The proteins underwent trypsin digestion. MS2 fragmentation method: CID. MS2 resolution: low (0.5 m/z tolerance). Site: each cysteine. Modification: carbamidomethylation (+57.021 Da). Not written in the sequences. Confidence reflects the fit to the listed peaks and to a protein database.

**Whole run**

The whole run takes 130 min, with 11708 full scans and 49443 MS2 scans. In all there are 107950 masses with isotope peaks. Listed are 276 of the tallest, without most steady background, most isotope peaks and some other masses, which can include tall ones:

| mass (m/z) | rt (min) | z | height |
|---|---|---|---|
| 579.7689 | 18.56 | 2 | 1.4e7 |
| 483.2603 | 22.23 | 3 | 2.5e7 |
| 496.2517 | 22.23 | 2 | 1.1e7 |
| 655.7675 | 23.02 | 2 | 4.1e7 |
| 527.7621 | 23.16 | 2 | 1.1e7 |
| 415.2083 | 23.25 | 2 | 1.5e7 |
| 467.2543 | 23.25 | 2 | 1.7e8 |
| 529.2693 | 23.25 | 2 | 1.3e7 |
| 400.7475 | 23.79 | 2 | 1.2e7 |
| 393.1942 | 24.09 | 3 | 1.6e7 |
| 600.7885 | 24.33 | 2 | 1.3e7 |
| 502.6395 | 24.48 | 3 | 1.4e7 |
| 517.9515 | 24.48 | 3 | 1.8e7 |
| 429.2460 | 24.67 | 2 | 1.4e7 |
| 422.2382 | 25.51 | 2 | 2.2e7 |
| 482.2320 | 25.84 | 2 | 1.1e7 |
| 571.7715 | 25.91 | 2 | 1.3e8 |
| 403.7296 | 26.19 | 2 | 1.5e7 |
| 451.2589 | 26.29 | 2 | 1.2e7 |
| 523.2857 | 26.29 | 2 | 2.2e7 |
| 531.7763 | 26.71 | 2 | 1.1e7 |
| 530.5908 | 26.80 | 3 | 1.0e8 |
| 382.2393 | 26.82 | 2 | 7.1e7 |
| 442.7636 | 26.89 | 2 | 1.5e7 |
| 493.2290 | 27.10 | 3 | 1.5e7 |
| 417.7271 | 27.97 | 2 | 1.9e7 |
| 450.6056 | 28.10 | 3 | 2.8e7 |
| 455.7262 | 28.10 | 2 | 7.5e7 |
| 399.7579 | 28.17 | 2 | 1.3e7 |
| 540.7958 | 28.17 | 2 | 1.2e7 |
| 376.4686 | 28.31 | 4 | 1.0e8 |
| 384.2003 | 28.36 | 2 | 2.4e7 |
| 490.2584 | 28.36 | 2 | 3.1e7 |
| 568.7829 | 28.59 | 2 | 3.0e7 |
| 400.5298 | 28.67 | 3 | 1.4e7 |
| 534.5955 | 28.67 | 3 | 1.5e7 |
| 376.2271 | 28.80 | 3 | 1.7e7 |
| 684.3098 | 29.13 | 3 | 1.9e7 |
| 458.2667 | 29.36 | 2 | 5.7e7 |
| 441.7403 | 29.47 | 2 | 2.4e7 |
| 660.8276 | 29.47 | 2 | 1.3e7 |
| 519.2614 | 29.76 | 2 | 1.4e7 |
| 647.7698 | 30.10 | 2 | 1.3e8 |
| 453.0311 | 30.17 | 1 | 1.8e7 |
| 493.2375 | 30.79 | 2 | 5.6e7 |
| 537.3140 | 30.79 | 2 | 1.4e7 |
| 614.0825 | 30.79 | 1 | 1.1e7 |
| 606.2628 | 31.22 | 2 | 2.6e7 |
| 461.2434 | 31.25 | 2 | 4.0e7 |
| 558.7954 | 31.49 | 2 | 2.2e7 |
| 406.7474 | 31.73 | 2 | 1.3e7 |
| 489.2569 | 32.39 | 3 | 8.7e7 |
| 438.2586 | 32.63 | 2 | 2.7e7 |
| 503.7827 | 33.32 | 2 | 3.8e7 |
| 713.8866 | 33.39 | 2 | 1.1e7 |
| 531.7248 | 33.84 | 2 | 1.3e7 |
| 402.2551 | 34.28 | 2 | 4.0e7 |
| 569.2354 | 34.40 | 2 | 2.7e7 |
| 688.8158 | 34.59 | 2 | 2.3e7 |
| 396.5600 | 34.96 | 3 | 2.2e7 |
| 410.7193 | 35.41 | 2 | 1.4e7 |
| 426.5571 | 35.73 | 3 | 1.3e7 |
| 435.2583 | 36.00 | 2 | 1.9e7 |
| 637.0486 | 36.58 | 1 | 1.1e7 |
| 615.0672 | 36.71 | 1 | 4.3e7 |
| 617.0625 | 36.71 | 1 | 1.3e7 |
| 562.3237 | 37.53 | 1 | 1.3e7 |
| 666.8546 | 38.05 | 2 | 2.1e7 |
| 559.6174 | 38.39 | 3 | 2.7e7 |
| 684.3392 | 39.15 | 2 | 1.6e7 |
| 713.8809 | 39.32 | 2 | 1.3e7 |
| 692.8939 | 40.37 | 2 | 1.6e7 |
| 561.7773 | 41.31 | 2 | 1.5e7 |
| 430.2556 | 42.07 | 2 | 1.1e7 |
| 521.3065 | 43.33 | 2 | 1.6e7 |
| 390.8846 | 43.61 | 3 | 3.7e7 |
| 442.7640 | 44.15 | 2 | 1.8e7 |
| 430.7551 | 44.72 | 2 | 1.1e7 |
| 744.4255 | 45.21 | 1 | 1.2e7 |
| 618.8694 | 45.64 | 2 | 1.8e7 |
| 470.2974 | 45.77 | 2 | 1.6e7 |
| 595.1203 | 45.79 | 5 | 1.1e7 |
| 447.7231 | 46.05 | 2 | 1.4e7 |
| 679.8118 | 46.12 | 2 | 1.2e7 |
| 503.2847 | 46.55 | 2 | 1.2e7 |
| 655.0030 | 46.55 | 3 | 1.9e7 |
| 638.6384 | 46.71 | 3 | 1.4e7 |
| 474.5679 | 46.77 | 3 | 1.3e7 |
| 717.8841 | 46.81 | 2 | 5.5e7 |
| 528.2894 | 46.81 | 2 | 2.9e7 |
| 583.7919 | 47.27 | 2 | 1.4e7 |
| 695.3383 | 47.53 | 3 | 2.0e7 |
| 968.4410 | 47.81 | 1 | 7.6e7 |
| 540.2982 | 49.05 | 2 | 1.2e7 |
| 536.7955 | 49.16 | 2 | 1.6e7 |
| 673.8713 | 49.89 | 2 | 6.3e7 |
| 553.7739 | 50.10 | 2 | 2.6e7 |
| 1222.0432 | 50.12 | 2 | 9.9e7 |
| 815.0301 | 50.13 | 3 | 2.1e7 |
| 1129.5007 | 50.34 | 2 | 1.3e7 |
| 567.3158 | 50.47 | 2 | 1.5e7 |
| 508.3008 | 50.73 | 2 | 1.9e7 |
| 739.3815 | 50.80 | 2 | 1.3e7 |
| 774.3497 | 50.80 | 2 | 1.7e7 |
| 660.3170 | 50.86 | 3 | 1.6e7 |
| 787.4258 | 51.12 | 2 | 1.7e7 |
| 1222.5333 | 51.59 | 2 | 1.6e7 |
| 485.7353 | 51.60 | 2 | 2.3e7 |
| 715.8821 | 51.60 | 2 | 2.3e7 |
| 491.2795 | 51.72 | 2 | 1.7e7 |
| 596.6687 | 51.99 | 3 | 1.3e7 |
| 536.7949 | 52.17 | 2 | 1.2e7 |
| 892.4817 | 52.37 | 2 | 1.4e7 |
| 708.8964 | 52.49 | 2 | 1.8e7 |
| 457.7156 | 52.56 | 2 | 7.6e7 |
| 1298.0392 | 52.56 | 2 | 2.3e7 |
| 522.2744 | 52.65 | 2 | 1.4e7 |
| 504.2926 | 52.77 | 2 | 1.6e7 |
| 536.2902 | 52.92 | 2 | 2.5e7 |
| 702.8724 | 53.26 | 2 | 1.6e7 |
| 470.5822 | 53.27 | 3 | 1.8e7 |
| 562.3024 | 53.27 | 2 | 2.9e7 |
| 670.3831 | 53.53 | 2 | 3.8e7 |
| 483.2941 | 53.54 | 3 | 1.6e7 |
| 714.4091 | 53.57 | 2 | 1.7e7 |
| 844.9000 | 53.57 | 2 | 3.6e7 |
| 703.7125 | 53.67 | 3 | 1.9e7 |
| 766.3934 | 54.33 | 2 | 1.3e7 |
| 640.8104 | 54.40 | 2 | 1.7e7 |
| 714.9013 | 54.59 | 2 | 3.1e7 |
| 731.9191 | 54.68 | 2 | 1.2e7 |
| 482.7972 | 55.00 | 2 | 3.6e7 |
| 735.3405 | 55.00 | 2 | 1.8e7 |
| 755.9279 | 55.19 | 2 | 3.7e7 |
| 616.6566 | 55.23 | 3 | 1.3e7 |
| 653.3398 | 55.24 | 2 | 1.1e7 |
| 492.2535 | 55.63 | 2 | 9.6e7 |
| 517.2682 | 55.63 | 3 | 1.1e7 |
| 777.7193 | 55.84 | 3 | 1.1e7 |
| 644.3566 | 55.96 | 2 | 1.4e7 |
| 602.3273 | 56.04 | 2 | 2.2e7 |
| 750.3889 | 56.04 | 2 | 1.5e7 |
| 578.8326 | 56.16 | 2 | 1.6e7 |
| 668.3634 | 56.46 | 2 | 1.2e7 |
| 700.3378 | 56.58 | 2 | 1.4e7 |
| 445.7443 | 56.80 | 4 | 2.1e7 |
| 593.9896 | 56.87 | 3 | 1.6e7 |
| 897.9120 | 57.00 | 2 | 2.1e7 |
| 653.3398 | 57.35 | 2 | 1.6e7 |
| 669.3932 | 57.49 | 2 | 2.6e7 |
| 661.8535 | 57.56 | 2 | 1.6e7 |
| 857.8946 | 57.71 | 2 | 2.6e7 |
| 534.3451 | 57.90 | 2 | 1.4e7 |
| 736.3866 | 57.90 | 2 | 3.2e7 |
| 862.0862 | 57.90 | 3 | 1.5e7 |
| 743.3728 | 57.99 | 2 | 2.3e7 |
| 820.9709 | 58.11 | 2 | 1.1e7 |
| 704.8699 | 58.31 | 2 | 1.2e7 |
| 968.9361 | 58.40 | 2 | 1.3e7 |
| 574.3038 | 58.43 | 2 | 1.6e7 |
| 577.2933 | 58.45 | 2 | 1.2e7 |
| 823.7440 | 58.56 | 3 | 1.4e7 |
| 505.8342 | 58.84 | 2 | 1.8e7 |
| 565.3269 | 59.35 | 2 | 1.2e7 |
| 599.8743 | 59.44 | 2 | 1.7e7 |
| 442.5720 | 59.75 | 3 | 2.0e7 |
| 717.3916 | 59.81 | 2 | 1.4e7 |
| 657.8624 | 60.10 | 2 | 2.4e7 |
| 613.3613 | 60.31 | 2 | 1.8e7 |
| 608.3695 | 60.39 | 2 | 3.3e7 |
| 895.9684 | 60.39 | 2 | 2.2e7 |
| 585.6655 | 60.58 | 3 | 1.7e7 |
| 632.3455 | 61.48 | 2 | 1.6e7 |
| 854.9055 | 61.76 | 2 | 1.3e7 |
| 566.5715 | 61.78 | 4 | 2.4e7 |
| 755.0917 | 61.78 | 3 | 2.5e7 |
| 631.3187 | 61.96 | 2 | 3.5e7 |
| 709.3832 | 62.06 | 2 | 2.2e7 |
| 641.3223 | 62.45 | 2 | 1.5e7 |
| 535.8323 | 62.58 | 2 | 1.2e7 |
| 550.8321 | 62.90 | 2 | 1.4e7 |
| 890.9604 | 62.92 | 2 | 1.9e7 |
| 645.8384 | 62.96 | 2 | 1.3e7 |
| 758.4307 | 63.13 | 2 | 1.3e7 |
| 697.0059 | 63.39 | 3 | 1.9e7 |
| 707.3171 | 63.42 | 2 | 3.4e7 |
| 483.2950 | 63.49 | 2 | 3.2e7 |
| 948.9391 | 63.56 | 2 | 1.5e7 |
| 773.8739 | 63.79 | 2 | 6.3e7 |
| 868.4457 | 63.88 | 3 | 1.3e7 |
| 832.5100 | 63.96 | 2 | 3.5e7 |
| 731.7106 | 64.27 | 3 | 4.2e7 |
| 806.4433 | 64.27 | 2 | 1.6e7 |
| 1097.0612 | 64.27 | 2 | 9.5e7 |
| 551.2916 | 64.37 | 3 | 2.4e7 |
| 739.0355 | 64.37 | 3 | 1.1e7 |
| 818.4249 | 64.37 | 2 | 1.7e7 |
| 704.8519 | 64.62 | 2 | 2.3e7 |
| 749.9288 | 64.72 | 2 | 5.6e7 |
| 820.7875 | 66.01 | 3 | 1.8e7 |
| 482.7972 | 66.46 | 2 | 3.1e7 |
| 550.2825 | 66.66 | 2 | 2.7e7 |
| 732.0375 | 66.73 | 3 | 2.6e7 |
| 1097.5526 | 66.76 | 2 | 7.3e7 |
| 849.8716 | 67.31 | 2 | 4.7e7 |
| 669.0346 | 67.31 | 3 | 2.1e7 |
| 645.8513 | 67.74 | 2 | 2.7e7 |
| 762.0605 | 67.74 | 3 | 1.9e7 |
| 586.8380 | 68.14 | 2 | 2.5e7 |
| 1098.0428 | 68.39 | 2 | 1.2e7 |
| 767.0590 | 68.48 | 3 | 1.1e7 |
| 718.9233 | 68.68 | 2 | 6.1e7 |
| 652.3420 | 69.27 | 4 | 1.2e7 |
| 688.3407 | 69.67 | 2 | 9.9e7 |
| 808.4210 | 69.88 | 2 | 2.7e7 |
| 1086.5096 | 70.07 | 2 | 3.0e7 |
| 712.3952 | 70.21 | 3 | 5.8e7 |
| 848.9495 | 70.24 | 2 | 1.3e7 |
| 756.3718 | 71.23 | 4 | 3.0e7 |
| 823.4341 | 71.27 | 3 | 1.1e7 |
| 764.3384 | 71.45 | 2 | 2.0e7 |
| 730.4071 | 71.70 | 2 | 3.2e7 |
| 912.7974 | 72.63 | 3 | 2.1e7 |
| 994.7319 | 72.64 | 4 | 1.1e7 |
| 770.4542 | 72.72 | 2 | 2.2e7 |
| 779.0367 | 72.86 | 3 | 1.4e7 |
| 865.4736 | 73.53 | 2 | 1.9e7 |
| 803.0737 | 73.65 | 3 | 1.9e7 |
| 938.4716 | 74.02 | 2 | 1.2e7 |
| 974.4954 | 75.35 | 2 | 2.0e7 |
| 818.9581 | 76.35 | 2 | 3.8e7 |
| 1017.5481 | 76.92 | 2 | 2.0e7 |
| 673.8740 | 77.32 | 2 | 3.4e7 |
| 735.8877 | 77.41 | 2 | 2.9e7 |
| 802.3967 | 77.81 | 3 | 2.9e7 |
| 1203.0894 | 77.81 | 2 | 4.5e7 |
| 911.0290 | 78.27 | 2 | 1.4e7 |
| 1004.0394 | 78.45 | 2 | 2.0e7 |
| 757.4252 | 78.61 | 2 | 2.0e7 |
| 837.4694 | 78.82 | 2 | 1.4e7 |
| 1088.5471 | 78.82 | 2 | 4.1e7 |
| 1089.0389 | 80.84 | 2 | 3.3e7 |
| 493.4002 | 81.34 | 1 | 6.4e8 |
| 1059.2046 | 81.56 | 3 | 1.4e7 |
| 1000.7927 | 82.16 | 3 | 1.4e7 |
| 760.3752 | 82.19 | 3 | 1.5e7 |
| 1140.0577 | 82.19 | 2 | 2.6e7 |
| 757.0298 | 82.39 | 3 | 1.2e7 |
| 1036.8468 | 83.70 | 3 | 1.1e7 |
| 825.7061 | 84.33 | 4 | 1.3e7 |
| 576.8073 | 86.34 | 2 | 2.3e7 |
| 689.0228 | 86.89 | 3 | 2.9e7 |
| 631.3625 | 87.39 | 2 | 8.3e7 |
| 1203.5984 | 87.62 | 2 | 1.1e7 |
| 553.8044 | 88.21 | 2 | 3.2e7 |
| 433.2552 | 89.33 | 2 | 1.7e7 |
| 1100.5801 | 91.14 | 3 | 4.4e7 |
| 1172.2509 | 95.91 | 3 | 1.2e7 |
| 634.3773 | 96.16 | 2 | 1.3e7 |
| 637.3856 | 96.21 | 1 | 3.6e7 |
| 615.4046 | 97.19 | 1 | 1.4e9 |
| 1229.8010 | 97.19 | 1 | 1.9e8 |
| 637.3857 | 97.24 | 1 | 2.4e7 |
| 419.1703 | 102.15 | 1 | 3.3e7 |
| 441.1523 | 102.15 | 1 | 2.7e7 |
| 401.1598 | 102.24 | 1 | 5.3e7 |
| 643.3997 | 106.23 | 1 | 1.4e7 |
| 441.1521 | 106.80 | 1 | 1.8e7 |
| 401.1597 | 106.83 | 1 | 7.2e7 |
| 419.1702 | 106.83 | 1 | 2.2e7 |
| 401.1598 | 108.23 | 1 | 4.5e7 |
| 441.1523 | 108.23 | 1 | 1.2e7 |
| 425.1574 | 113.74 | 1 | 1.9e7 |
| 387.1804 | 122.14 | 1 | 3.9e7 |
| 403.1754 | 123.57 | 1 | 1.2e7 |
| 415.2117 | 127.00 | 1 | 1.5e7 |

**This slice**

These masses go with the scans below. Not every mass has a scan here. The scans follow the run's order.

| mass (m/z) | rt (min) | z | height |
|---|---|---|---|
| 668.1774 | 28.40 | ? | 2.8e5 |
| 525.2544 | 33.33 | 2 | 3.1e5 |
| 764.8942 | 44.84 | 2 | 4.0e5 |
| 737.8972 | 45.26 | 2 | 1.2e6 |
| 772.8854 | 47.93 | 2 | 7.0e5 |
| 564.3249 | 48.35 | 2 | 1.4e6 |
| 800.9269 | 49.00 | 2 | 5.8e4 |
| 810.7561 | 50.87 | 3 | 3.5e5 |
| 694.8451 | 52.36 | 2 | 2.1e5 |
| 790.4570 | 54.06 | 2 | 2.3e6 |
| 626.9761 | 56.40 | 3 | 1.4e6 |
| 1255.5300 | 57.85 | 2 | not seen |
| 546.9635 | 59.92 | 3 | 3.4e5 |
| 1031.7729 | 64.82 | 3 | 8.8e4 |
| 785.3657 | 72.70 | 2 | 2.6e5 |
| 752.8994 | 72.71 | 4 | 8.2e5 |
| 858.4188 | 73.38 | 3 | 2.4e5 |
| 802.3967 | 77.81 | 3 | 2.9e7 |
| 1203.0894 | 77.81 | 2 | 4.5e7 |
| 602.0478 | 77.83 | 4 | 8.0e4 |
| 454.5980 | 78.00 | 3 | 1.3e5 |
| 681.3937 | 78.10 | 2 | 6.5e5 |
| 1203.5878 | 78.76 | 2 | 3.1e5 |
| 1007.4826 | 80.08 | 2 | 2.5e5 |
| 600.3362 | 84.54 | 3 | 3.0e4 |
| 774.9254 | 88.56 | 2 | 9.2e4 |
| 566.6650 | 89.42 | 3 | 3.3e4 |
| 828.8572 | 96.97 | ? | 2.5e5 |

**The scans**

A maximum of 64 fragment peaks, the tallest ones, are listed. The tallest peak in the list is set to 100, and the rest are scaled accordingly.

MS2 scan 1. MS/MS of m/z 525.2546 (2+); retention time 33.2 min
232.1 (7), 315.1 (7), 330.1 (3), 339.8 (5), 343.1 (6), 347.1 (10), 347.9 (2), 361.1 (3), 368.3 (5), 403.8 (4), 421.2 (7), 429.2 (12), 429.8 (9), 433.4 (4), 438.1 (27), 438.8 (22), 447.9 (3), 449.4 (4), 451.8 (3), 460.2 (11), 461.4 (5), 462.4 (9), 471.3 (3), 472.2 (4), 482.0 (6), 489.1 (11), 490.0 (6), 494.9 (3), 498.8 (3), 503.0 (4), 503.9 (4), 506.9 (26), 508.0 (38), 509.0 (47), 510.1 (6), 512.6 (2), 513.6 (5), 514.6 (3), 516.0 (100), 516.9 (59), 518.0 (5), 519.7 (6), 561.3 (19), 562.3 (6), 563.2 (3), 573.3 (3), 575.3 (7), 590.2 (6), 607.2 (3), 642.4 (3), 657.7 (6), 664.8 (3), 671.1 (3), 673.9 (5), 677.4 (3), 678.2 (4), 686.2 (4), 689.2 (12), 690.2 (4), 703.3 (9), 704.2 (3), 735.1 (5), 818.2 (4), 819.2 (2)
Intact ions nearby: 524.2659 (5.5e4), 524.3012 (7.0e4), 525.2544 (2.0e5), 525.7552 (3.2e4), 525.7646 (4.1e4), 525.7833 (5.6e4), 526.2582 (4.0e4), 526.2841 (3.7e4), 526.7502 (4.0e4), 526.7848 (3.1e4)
ID: SSWQTLDGR
Probability: 99%
Peaks accounted for:
- y(2), 232.1
- b(3)-H2O, 343.1
- y(3), 347.1
- b(3), 361.1
- y(7)-H2O++, 429.2
- y(7)++, 438.1
- y(4), 460.2
- b(4)-NH3, 472.2
- b(4), 489.1
- parent-H2O++, 516.0
- y(5), 561.3
- y(5) 13C, 562.3
- b(5), 590.2
- y(6), 689.2
- y(6) 13C, 690.2
- b(6), 703.3
- b(6) 13C, 704.2

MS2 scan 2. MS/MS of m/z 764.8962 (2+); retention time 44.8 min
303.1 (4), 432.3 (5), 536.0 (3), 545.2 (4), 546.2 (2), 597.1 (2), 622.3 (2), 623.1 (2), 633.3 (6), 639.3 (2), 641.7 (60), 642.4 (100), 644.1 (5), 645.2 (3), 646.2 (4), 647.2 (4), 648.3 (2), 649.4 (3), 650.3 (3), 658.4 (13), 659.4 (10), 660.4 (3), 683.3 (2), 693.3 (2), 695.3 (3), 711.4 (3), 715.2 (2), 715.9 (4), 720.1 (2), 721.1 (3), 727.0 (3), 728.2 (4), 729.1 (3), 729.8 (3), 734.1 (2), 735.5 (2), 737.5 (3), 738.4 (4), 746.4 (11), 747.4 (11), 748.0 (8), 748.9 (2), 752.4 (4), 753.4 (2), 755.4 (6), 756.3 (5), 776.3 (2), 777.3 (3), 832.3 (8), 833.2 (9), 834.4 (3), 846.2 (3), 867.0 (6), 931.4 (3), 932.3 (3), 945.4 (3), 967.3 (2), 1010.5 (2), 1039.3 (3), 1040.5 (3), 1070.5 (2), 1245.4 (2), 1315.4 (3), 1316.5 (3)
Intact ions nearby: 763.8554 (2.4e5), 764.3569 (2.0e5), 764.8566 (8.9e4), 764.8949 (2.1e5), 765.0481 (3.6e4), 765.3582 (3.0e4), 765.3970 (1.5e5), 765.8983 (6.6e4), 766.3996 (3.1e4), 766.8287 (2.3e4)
ID: QIDQVVHYLEER
Probability: 45%
Not ruled out: something unlisted (55%)
Peaks accounted for:
- b(6), 683.3
- y(7), 945.4

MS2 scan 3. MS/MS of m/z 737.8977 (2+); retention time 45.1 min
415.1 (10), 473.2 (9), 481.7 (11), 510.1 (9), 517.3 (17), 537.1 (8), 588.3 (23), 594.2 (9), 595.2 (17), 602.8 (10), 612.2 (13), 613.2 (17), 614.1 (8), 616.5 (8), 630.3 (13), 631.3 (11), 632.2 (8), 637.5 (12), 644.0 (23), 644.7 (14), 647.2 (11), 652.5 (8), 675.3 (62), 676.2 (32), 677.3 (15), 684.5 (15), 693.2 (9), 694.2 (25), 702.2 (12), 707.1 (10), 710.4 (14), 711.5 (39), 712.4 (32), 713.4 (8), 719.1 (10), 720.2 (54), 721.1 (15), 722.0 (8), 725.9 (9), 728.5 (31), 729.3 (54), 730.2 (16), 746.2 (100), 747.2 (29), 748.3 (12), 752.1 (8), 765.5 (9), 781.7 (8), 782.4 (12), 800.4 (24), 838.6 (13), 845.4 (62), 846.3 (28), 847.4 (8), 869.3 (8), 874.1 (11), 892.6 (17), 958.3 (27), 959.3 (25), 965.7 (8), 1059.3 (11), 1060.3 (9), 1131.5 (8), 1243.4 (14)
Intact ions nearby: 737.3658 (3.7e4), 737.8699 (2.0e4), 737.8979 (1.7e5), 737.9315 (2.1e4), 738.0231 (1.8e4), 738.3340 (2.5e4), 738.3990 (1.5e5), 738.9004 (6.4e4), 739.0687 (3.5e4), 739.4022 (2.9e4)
ID: TTSNLLVASDQIGR
Probability: 99%
Peaks accounted for:
- y(4), 473.2
- b(5), 517.3
- y(5), 588.3
- b(6)-H2O, 612.2
- b(6)-NH3, 613.2
- b(6)-NH3 13C, 614.1
- b(6), 630.3
- y(6), 675.3
- y(6) 13C, 676.2
- parent-H2O++, 728.5
- y(7), 746.2
- y(7) 13C, 747.2
- b(8)-H2O, 782.4
- b(8), 800.4
- y(8), 845.4
- y(8) 13C, 846.3

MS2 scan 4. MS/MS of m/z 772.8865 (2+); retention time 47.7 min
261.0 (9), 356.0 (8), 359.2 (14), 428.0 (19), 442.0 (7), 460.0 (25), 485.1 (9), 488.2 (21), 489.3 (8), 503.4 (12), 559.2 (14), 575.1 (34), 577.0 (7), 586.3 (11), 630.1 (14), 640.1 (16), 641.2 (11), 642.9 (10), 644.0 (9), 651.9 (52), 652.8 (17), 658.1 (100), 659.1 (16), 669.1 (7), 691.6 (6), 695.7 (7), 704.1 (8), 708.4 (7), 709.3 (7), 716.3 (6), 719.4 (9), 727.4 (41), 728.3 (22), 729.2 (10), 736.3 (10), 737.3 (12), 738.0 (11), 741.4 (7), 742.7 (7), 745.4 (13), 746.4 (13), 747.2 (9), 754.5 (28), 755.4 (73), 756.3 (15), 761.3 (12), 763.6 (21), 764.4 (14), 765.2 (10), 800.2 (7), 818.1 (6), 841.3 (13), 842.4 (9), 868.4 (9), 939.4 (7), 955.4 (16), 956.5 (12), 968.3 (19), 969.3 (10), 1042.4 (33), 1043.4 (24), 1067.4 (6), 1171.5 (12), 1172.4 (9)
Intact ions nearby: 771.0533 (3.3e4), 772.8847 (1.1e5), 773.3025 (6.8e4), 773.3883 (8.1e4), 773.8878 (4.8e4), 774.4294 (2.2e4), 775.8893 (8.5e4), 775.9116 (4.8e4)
ID: EIMESNNPAAELVK
Probability: 99%
Peaks accounted for:
- b(3)-H2O, 356.0
- y(3), 359.2
- b(4)-H2O, 485.1
- y(4), 488.2
- y(4) 13C, 489.3
- y(5), 559.2
- y(11)++, 586.3
- y(12)++, 651.9
- b(6), 704.1
- y(13)++, 708.4
- y(7), 727.4
- y(7) 13C, 728.3
- b(7)-H2O, 800.2
- b(7), 818.1
- y(8), 841.3
- y(8) 13C, 842.4
- y(9), 955.4
- y(9) 13C, 956.5
- b(9)-H2O, 968.3
- y(10), 1042.4
- y(10) 13C, 1043.4
- y(11), 1171.5
- y(11) 13C, 1172.4

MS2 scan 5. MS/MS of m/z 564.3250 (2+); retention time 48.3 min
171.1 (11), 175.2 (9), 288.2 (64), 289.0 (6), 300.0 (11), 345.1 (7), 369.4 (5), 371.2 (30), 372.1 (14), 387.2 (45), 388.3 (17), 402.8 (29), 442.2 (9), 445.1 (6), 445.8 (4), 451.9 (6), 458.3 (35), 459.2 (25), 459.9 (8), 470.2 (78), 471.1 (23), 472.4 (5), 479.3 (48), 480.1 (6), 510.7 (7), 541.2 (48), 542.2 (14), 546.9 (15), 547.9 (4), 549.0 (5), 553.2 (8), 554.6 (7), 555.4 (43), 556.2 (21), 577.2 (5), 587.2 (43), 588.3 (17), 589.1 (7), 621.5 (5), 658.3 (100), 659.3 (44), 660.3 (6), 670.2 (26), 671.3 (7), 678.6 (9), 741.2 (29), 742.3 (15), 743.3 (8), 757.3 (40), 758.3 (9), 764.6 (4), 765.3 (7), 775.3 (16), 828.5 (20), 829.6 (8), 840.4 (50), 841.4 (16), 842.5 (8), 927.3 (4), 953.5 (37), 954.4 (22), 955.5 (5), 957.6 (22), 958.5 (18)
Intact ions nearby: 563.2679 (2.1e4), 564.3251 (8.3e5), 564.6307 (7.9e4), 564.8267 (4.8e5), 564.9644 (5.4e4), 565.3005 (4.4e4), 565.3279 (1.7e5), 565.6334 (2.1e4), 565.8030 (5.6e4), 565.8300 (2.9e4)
ID: AVEAVAEAVLR
Probability: 99%
Peaks accounted for:
- b(2), 171.1
- y(1), 175.2
- y(2), 288.2
- b(3), 300.0
- b(4), 371.2
- y(3), 387.2
- a(5), 442.2
- y(4), 458.3
- b(5), 470.2
- b(5) 13C, 471.1
- y(9)++, 479.3
- b(6), 541.2
- b(6) 13C, 542.2
- parent-H2O++, 555.4
- y(5), 587.2
- y(5) 13C, 588.3
- y(6), 658.3
- y(6) 13C, 659.3
- b(7), 670.2
- b(7) 13C, 671.3
- b(8), 741.2
- b(8) 13C, 742.3
- y(7), 757.3
- y(7) 13C, 758.3
- y(8), 828.5
- y(8) 13C, 829.6
- b(9), 840.4
- b(9) 13C, 841.4
- b(10), 953.5
- b(10) 13C, 954.4

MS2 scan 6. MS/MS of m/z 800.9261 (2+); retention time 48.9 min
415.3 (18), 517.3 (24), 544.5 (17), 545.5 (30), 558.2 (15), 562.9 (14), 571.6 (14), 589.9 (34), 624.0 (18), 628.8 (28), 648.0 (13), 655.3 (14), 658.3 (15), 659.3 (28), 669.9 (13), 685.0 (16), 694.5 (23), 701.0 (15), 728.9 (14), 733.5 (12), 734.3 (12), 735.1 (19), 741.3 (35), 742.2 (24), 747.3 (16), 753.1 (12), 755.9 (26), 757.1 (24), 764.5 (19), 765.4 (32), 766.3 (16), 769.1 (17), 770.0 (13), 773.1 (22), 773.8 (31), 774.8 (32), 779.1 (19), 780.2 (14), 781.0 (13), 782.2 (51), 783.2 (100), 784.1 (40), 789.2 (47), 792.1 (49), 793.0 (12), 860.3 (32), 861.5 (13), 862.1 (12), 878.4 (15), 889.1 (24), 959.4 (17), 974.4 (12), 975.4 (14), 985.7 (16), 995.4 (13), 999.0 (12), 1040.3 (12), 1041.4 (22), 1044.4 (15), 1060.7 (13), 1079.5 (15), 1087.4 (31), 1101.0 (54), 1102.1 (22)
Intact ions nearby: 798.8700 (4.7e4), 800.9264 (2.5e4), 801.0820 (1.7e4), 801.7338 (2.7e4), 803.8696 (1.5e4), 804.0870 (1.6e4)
ID: TLEAVLNHVNTYAR
Probability: 90%
Peaks accounted for:
- b(4), 415.3
- b(7), 741.3
- parent-H2O++, 792.1
- y(7), 860.3
- y(7) 13C, 861.5
- b(8), 878.4
- b(9)-H2O, 959.4
- y(8), 974.4
- y(9), 1087.4

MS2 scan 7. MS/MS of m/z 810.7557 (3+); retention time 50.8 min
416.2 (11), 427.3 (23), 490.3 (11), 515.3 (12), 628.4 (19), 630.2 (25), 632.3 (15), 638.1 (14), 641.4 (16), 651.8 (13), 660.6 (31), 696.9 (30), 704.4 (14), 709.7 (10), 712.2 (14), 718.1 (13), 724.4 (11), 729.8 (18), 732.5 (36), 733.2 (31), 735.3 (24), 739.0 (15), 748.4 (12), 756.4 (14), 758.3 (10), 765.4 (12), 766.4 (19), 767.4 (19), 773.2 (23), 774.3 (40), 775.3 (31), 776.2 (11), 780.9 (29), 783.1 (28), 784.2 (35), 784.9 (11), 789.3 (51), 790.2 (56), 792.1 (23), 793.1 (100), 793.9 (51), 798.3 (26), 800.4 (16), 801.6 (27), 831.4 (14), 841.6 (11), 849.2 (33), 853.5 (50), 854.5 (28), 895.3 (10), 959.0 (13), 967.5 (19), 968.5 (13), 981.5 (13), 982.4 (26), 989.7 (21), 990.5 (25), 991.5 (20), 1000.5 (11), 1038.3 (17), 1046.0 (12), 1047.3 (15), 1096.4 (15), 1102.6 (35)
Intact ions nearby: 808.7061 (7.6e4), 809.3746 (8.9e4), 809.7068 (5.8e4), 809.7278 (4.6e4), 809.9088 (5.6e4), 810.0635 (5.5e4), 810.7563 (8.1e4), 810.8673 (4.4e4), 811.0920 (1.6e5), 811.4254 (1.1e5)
ID: ILLESGHFDHDQANPQLVIAGR
Probability: 99%
Peaks accounted for:
- y(4), 416.2
- y(5), 515.3
- y(6), 628.4
- y(12)++, 641.4
- b(12)++, 696.9
- b(13)++, 732.5
- y(7), 756.4
- b(14)++, 789.3
- y(8), 853.5
- y(8) 13C, 854.5
- y(9), 967.5
- y(9) 13C, 968.5
- y(18)++, 981.5
- y(19)++, 1046.0
- y(20)++, 1102.6

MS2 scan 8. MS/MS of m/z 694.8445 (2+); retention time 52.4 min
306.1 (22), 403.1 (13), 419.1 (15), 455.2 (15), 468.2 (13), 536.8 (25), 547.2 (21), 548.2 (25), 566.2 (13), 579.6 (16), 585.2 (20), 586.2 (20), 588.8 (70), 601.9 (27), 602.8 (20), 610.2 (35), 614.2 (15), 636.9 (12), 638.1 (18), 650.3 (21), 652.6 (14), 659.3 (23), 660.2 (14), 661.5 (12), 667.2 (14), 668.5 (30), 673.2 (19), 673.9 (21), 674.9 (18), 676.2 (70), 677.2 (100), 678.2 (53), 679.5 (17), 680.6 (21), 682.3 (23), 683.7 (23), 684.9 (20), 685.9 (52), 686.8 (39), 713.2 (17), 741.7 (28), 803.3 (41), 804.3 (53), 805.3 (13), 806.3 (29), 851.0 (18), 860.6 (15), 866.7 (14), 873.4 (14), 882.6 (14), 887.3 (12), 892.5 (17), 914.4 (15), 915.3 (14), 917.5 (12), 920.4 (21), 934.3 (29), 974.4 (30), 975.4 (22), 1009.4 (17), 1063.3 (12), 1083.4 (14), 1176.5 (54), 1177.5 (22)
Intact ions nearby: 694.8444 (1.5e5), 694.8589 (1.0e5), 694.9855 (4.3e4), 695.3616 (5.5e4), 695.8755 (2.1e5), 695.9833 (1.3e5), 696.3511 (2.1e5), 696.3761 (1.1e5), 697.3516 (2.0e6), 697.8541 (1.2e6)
ID: ADVEGLQQELMR
Probability: 99%
Peaks accounted for:
- y(2), 306.1
- y(3), 419.1
- y(4), 548.2
- b(6), 585.2
- y(10)++, 601.9
- y(11)++ or y(5)-NH3, 659.3
- y(5), 676.2
- parent-H2O++, 685.9
- b(7), 713.2
- y(6), 804.3
- y(6) 13C, 805.3
- y(7), 917.5
- y(8), 974.4
- y(8) 13C, 975.4

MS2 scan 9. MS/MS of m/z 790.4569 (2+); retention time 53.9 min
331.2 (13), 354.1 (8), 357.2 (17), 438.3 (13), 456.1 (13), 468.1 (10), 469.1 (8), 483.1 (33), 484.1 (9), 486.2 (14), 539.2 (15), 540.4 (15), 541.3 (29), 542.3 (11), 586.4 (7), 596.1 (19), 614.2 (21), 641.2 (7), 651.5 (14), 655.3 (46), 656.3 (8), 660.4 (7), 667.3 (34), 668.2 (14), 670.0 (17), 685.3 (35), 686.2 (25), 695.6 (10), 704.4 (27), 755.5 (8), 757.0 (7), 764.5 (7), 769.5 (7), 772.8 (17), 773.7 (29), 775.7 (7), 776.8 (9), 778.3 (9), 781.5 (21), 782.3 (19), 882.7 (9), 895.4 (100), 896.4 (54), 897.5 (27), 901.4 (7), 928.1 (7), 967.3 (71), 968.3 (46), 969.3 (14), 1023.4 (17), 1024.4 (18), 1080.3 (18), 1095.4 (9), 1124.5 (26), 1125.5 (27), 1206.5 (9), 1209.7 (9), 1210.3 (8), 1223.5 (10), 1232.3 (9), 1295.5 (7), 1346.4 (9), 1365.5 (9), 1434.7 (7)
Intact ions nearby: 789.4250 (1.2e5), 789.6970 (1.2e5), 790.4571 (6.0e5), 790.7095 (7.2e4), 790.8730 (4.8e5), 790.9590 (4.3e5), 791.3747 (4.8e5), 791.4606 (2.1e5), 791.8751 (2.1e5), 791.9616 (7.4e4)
ID: ATLGLTQPVNVEPIK
Probability: 99%
Peaks accounted for:
- y(3), 357.2
- b(5)-H2O, 438.3
- b(5), 456.1
- y(4)-H2O, 468.1
- y(4), 486.2
- b(6)-H2O, 539.2
- b(7)-H2O, 667.3
- b(7), 685.3
- y(13)++, 704.4
- b(8)-H2O, 764.5
- parent-H2O++, 781.5
- y(8), 895.4
- y(8) 13C, 896.4
- y(9), 1023.4
- y(10), 1124.5
- b(12)-NH3, 1206.5
- b(12), 1223.5

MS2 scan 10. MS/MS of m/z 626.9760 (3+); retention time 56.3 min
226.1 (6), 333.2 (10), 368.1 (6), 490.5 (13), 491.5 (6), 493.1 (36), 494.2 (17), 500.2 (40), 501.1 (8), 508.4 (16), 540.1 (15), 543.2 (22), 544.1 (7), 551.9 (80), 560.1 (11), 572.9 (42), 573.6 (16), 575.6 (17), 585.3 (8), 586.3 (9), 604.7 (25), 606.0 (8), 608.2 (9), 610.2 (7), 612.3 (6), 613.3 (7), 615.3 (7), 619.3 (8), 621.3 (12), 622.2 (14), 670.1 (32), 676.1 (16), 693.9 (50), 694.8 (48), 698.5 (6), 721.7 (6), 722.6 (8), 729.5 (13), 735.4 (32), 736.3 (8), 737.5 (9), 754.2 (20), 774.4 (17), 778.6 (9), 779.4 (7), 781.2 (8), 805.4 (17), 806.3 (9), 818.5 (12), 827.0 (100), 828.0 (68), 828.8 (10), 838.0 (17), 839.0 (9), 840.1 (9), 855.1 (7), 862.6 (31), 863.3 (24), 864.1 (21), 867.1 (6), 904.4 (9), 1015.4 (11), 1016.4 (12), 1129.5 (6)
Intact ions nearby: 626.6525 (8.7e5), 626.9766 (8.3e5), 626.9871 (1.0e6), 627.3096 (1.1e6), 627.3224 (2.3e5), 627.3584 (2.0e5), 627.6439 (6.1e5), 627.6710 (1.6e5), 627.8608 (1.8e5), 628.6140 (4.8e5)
ID: KVPFISDDLELECEGK
Probability: 70%
Not ruled out: KVPFISDDLEIECEGK (30%)
Peaks accounted for under the best match:
- y(3), 333.2
- y(6)++, 368.1
- y(4), 493.1
- b(9)++, 508.4
- b(10)++, 572.9
- b(5), 585.3
- y(10)++, 604.7
- parent-H2O+++, 621.3
- y(5), 622.2
- b(12)++, 693.9
- y(6), 735.4
- y(6) 13C, 736.3
- b(9), 1015.4

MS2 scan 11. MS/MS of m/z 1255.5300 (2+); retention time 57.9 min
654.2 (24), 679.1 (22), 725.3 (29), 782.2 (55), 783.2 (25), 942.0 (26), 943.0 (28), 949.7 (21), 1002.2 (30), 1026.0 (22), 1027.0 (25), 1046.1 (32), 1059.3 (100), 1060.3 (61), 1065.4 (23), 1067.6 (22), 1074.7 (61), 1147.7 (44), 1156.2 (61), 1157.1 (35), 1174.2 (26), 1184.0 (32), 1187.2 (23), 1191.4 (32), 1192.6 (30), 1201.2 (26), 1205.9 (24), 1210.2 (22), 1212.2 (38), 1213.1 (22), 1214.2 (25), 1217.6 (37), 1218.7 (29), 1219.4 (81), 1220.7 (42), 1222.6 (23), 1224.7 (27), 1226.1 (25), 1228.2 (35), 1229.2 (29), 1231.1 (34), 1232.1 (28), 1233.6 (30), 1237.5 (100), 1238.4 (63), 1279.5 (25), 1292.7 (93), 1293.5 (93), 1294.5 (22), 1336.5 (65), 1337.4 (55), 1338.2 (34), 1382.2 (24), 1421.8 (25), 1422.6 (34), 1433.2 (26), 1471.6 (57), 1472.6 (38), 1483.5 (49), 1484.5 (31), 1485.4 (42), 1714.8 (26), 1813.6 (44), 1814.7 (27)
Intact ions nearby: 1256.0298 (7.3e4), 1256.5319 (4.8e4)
ID: AGAYGGGYGGSEFGGYGGYGAMGGAYR
Probability: 99%
Peaks accounted for:
- y(6), 654.2
- b(8)-H2O, 679.1
- y(7), 725.3
- y(8), 782.2
- y(10), 1002.2
- y(22)++, 1046.1
- y(11), 1059.3
- y(11) 13C, 1060.3
- y(23)-H2O++, 1065.4
- y(23)++, 1074.7
- y(25)++, 1191.4
- y(12), 1222.6
- y(13), 1279.5
- y(14), 1336.5
- y(14) 13C, 1337.4
- y(15), 1483.5
- y(15) 13C, 1484.5
- y(19), 1813.6
- y(19) 13C, 1814.7

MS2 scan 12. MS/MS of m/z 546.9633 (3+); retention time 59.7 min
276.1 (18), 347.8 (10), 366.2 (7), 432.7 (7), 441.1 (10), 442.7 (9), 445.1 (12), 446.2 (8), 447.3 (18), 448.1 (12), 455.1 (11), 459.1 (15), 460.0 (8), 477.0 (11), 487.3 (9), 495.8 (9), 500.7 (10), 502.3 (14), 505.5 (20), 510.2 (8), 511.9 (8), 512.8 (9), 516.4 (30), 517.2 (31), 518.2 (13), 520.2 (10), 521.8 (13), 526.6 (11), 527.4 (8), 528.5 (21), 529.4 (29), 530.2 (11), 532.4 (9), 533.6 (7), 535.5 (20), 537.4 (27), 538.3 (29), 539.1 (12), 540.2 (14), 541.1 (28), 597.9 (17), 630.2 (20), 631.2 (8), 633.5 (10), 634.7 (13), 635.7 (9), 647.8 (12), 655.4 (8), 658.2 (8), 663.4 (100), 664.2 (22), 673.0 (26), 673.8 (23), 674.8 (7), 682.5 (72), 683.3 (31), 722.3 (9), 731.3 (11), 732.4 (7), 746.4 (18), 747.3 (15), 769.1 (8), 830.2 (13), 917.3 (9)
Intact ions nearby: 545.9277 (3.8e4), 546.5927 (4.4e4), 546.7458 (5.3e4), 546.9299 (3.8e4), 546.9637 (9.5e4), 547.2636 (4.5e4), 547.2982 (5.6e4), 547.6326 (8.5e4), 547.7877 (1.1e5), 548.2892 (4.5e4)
ID: FQPHLVWTLDQVR
Probability: 99%
Peaks accounted for:
- b(2), 276.1
- y(6)++, 366.2
- y(7)++, 459.1
- b(4), 510.2
- y(4), 517.2
- y(4) 13C, 518.2
- parent-H2O+++, 541.1
- y(5), 630.2
- y(5) 13C, 631.2
- y(11)++, 682.5
- b(6), 722.3
- y(6), 731.3
- y(12)++, 746.4
- y(7), 917.3

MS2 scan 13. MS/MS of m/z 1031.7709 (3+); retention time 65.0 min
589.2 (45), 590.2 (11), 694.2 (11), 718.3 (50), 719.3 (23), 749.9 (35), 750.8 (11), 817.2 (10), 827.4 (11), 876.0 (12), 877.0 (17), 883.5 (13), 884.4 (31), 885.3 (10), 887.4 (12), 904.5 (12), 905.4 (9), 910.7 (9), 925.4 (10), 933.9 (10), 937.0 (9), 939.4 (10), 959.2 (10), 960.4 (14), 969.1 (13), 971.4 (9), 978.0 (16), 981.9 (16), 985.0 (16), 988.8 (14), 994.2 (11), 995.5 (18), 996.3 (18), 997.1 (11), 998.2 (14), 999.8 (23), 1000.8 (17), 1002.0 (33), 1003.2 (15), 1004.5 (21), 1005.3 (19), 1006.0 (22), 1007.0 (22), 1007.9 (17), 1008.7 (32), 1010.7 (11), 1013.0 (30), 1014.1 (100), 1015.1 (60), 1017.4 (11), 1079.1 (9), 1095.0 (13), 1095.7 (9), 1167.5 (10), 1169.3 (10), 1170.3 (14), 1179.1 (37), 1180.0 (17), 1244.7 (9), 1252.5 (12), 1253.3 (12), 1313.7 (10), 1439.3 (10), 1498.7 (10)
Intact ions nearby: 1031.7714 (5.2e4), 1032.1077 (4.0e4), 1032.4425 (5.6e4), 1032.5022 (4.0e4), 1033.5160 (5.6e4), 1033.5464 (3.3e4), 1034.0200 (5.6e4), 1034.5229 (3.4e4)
ID: MLEMDQEYEGNVEATGEDFSVEPTDTR at M+1
Probability: 90%
Peaks accounted for:
- y(5), 589.2
- y(5) 13C, 590.2
- y(6), 718.3
- y(6) 13C, 719.3
- y(7), 817.2
- y(15)++, 827.4
- y(16)++, 877.0
- y(8)-NH3, 887.4
- y(8), 904.5
- y(17)++, 933.9
- b(19)++, 1095.0
- b(9), 1169.3
- b(21)-H2O++, 1179.1
- b(22)++, 1252.5

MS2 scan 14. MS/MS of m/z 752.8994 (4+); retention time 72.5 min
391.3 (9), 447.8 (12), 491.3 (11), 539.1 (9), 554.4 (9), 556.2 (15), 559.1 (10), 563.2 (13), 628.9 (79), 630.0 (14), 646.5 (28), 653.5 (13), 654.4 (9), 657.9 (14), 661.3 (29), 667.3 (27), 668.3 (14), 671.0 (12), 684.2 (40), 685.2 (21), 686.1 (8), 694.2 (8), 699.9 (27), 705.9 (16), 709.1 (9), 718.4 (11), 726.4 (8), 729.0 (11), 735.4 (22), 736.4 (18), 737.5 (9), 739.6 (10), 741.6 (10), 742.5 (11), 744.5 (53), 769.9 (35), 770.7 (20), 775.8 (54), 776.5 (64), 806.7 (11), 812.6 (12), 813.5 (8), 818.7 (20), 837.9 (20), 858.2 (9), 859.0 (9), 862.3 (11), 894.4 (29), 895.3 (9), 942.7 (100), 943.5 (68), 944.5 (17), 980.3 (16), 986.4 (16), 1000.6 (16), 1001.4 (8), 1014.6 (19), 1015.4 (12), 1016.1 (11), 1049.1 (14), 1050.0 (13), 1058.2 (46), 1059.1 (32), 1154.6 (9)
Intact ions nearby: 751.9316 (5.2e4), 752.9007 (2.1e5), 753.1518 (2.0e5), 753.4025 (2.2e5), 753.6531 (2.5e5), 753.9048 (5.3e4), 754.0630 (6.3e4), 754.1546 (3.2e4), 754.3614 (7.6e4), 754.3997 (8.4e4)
ID: WGVNVQPLSGSPANFQVYTALLKPHER
Probability: 90%
Peaks accounted for:
- b(5), 556.2
- y(16)+++, 628.9
- b(6)-NH3, 667.3
- b(6)-NH3 13C, 668.3
- b(6), 684.2
- b(6) 13C, 685.2
- y(21)+++, 775.8
- b(8) or y(15)++, 894.4
- y(16)++, 942.7
- y(18)++ or b(19)-H2O++, 1014.6
- y(19)++, 1058.2

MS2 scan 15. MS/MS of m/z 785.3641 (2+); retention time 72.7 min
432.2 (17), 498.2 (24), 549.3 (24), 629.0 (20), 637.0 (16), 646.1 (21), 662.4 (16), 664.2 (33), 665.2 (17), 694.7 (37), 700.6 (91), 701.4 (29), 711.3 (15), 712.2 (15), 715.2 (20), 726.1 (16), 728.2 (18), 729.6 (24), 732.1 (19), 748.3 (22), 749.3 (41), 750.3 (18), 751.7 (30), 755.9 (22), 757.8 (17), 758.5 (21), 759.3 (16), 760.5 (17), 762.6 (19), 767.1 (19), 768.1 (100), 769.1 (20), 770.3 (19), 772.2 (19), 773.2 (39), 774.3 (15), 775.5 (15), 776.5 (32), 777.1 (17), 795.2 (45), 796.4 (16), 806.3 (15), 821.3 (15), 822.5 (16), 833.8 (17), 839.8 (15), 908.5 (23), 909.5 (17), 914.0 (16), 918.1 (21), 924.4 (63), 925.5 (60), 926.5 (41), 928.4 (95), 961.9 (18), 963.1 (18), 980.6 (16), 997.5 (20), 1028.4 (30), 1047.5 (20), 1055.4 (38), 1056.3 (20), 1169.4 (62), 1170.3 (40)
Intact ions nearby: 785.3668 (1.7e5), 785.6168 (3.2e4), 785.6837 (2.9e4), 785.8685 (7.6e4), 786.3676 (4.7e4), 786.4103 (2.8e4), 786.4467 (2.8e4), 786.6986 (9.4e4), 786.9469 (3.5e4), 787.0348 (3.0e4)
ID: LGMVNMEMDFLNR
Probability: 99%
Peaks accounted for:
- b(5)-NH3, 498.2
- y(4), 549.3
- b(6), 646.1
- y(5), 664.2
- y(5) 13C, 665.2
- y(11)++, 700.6
- parent-H2O++, 776.5
- y(6), 795.2
- y(6) 13C, 796.4
- y(7), 924.4
- y(8), 1055.4
- y(8) 13C, 1056.3
- y(9), 1169.4
- y(9) 13C, 1170.3

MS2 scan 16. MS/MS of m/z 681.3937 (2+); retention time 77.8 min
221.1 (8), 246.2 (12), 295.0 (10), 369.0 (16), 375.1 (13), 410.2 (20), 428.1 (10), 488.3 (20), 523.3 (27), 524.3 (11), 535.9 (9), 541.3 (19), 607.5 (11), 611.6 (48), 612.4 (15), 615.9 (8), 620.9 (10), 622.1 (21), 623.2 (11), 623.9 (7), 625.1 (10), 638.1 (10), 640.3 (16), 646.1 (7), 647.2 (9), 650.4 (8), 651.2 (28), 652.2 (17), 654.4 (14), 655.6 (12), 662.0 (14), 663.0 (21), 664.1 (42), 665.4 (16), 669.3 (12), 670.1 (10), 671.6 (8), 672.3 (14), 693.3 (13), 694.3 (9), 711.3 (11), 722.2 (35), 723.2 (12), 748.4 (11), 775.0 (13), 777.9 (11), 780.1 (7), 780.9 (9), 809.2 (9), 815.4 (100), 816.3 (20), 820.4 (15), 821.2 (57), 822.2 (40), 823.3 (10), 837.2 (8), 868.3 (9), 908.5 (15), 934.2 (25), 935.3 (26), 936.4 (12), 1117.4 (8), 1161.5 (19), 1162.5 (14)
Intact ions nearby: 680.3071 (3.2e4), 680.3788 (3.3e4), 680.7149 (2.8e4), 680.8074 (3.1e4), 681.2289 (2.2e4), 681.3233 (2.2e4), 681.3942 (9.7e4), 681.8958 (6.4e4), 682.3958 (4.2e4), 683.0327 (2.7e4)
ID: TVGGLIVAYLEAR
Probability: 99%
Peaks accounted for:
- y(2), 246.2
- y(3), 375.1
- b(5)-H2O, 410.2
- b(5), 428.1
- y(4), 488.3
- b(6)-H2O, 523.3
- b(6)-H2O 13C, 524.3
- b(6), 541.3
- b(7), 640.3
- y(5), 651.2
- parent-H2O++, 672.3
- b(8)-H2O, 693.3
- b(8), 711.3
- y(6), 722.2
- y(6) 13C, 723.2
- y(7), 821.2
- y(11), 1161.5
- y(11) 13C, 1162.5

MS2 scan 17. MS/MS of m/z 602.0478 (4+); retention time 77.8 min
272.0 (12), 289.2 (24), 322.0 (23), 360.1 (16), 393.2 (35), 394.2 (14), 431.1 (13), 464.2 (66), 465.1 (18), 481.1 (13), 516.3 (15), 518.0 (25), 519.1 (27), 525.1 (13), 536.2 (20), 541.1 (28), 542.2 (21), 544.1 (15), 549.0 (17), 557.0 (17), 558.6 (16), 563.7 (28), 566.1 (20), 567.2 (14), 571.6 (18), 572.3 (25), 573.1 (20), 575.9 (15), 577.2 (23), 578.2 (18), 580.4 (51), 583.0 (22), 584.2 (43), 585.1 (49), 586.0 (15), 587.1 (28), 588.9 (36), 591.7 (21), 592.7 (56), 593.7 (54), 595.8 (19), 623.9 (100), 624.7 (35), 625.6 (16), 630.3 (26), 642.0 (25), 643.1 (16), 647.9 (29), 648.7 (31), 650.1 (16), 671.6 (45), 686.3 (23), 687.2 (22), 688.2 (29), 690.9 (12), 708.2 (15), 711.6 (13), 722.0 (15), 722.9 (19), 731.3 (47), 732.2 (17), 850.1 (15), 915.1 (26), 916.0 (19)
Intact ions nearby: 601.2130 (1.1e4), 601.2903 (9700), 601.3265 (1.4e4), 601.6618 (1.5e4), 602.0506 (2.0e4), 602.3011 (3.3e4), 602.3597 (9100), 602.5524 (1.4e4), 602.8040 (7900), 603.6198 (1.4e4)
ID: LTYYTPEYQPQDTDILAAFR
Probability: 90%
Peaks accounted for:
- y(2), 322.0
- b(3)-H2O, 360.1
- y(3), 393.2
- y(4), 464.2
- y(4) 13C, 465.1
- b(4), 541.1
- y(5), 577.2
- y(11)++, 623.9
- b(15)++, 915.1

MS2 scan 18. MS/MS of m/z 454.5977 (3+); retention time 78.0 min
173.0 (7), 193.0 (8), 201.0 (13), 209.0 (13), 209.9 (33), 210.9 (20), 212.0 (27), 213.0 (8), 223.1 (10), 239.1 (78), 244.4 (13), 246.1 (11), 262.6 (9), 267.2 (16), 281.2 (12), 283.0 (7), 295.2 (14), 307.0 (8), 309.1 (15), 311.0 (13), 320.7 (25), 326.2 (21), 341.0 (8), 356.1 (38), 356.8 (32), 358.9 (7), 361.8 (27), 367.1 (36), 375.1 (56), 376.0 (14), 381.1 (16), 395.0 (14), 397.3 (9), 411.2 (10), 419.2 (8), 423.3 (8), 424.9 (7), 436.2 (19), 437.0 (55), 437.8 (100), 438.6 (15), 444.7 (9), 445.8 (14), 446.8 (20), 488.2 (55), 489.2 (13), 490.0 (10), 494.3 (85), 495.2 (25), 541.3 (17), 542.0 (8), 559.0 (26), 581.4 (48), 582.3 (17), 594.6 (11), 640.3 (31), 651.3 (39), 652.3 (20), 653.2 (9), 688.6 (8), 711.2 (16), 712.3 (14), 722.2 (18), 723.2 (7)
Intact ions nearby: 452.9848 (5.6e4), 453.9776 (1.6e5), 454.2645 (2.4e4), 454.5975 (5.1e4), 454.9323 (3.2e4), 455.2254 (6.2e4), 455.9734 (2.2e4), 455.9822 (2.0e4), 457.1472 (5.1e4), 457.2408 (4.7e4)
The same neutral mass as scan 16, in a different charge state and at about the same time. Shared peaks include scan 16's b(6), b(7), y(2), y(3), y(4), y(5) and y(6).
ID: TVGGLIVAYLEAR
Probability: 99%
Peaks accounted for:
- a(2), 173.0
- b(2), 201.0
- y(2), 246.1
- b(7)++, 320.7
- y(5)++, 326.2
- b(8)++, 356.1
- y(6)++, 361.8
- y(3), 375.1
- y(3) 13C, 376.0
- y(7)++, 411.2
- b(9)++, 437.8
- y(4), 488.2
- y(4) 13C, 489.2
- b(10)++, 494.3
- b(6), 541.3
- b(11)++, 559.0
- y(11)++, 581.4
- b(7), 640.3
- y(5), 651.3
- y(5) 13C, 652.3
- y(6), 722.2
- y(6) 13C, 723.2

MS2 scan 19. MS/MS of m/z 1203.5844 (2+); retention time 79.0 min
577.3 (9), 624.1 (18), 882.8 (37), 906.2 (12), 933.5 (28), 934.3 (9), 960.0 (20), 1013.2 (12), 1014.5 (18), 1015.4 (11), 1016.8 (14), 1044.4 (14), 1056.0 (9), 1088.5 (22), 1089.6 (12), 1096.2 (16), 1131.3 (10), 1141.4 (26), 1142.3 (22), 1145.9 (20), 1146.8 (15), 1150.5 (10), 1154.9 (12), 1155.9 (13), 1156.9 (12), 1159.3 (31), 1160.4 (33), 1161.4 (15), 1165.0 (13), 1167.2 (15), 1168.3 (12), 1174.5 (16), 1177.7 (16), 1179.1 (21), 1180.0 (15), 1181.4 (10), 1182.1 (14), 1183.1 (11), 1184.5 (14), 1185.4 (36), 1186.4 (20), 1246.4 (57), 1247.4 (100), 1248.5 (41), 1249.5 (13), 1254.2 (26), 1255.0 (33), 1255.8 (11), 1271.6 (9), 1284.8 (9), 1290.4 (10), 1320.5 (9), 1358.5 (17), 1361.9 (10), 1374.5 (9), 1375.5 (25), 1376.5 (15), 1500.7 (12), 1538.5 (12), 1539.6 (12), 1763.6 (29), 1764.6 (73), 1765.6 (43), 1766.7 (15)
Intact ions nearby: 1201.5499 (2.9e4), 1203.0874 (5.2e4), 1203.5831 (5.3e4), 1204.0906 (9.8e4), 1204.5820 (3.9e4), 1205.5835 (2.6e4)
ID: LTYYTPEYQPQ(+0.98)DTDILAAFR
Probability: 85%
Not ruled out: LTYYTPEYQ(+0.98)PQDTDILAAFR (10%)
Peaks accounted for under the best match:
- y(5), 577.3
- b(5)-H2O or y(11)++, 624.1
- y(15)++, 882.8
- y(8), 906.2
- y(16)++, 933.5
- b(8)-H2O, 1013.2
- y(18)++, 1096.2
- a(9), 1131.3
- b(9)-H2O, 1141.4
- y(10), 1150.5
- b(9), 1159.3
- y(11), 1247.4
- y(11) 13C, 1248.5
- y(12)-NH3, 1358.5
- y(12), 1375.5
- y(12) 13C, 1376.5
- y(13), 1538.5
- y(13) 13C, 1539.6
- y(15), 1764.6
- y(15) 13C, 1765.6

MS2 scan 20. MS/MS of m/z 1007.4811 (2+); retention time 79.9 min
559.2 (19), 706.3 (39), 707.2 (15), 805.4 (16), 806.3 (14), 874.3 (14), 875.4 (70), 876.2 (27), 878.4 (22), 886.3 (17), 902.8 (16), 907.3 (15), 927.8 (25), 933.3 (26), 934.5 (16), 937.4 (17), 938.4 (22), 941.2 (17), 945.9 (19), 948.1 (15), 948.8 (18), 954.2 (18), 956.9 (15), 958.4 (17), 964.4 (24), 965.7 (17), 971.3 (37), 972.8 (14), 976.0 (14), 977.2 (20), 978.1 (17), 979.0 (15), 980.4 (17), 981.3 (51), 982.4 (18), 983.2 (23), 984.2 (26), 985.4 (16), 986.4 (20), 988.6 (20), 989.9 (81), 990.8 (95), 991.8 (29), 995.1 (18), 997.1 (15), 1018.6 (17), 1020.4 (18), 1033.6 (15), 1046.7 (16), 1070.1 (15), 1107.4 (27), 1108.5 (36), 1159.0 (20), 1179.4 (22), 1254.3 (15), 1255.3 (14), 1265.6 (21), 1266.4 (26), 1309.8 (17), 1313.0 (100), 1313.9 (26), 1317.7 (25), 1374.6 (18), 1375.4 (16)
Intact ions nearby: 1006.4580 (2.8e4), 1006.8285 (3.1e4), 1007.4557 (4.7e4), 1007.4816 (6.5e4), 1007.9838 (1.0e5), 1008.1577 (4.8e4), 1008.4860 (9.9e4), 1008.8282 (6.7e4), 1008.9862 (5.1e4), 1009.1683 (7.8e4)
ID: DEFENNSASSQVFWLLK
Probability: 90%
Peaks accounted for:
- y(4), 559.2
- y(5), 706.3
- y(5) 13C, 707.2
- y(6), 805.4
- b(8), 907.3
- y(7), 933.3
- y(7) 13C, 934.5
- b(9)-NH3, 977.2
- y(8), 1020.4
- y(9), 1107.4
- y(11), 1265.6

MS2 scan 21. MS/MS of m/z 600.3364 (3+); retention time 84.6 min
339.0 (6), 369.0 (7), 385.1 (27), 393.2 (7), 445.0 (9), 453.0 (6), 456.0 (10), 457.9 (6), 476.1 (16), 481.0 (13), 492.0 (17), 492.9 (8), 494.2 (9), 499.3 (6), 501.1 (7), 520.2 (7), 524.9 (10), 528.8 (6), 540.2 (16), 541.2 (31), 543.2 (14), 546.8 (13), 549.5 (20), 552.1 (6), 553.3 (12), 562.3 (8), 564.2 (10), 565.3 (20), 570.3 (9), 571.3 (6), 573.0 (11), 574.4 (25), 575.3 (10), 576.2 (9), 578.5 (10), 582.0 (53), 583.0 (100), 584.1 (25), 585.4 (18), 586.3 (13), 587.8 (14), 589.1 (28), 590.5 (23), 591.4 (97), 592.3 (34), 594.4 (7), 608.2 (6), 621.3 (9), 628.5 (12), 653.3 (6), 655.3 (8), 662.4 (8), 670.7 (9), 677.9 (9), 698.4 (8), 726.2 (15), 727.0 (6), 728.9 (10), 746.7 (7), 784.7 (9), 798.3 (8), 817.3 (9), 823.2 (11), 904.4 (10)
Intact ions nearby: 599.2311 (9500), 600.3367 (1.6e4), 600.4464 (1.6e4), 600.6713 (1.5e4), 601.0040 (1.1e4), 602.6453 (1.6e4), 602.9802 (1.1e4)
ID: DVKN(+0.98)GLGILADILQNSK
Probability: 90%
Peaks accounted for:
- y(4), 476.1
- y(9)++, 501.1
- y(5), 589.1
- parent-H2O+++, 594.4
- b(13)-H2O++, 653.3
- b(13)++ or y(13)-H2O++, 662.4
- b(14)++, 726.2
- y(14)++, 728.9
- b(8), 798.3
- y(7), 817.3

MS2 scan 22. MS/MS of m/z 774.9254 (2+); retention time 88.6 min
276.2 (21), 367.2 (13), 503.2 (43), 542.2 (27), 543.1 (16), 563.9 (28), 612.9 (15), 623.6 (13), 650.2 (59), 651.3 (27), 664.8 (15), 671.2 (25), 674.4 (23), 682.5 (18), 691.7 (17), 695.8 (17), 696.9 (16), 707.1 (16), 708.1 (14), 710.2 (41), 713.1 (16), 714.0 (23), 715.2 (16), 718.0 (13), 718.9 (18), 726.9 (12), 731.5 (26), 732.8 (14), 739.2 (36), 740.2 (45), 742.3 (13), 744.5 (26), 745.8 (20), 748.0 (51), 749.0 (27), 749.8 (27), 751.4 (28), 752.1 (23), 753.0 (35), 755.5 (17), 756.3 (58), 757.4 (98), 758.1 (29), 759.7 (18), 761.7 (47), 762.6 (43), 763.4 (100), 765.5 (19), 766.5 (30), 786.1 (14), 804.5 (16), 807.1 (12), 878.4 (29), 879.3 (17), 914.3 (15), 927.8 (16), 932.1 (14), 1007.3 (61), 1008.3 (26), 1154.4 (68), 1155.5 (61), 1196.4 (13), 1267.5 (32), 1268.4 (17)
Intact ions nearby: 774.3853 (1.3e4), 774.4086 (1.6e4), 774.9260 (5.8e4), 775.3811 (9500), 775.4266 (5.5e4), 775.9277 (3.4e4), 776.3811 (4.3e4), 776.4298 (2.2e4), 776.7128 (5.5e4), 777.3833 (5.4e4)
ID: APLLFEDIFNITR
Probability: 99%
Peaks accounted for:
- y(2), 276.2
- a(4), 367.2
- y(4), 503.2
- b(5), 542.2
- y(5), 650.2
- y(5) 13C, 651.3
- b(6), 671.2
- y(12)++, 739.2
- y(6), 763.4
- y(7), 878.4
- y(7) 13C, 879.3
- y(8), 1007.3
- y(8) 13C, 1008.3
- y(9), 1154.4
- y(9) 13C, 1155.5
- y(10), 1267.5
- y(10) 13C, 1268.4

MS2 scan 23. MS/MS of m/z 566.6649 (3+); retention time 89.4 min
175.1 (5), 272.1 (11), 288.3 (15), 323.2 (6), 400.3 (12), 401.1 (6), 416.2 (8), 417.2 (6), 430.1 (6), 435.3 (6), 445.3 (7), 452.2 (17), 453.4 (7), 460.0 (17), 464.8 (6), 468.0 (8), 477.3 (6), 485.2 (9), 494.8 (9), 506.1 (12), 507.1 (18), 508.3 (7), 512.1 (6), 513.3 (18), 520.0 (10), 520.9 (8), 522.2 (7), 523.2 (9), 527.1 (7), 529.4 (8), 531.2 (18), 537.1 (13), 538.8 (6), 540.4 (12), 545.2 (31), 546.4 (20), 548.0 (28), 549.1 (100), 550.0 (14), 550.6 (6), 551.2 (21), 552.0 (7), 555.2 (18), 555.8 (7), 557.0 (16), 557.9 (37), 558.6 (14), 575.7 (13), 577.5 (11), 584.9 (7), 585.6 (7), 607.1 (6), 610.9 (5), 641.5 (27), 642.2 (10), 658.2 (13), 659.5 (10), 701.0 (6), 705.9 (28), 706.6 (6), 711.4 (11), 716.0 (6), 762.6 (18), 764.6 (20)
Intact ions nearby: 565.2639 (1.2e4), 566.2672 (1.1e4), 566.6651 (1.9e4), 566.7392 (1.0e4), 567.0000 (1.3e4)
ID: AVNSLLLSELLEQLR
Probability: 90%
Peaks accounted for:
- y(1), 175.1
- y(2), 288.3
- y(3), 416.2
- b(5), 485.2
- y(4)-H2O, 527.1
- y(4), 545.2
- b(11)++, 577.5
- y(5), 658.2
- b(13)++, 705.9
- b(7), 711.4
- b(14)++, 762.6
- y(13)++, 764.6

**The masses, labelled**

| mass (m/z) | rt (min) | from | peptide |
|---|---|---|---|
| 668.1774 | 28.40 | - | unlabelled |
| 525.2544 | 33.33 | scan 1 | SSWQTLDGR |
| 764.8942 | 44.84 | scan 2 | QIDQVVHYLEER (only a guess) |
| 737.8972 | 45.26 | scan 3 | TTSNLLVASDQIGR |
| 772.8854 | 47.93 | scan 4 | EIMESNNPAAELVK |
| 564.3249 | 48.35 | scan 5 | AVEAVAEAVLR |
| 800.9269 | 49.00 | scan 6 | TLEAVLNHVNTYAR |
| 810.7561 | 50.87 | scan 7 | ILLESGHFDHDQANPQLVIAGR |
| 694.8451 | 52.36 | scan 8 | ADVEGLQQELMR |
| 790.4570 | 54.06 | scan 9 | ATLGLTQPVNVEPIK |
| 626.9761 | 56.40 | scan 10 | KVPFISDDLELECEGK (I or L uncertain) |
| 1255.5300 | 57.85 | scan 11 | AGAYGGGYGGSEFGGYGGYGAMGGAYR |
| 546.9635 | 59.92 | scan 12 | FQPHLVWTLDQVR |
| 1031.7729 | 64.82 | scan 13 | MLEMDQEYEGNVEATGEDFSVEPTDTR at M+1 |
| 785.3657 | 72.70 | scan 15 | LGMVNMEMDFLNR |
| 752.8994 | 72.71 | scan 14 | WGVNVQPLSGSPANFQVYTALLKPHER |
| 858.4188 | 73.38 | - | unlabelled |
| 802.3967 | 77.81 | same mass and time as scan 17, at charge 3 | LTYYTPEYQPQDTDILAAFR |
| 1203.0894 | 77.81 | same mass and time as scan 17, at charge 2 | LTYYTPEYQPQDTDILAAFR |
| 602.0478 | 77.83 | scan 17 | LTYYTPEYQPQDTDILAAFR |
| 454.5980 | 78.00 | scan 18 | TVGGLIVAYLEAR |
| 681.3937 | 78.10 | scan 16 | TVGGLIVAYLEAR |
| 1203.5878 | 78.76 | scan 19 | LTYYTPEYQPQ(+0.98)DTDILAAFR (site uncertain) |
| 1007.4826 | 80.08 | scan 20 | DEFENNSASSQVFWLLK |
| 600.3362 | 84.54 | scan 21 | DVKN(+0.98)GLGILADILQNSK |
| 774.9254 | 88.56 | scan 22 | APLLFEDIFNITR |
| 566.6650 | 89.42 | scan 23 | AVNSLLLSELLEQLR |
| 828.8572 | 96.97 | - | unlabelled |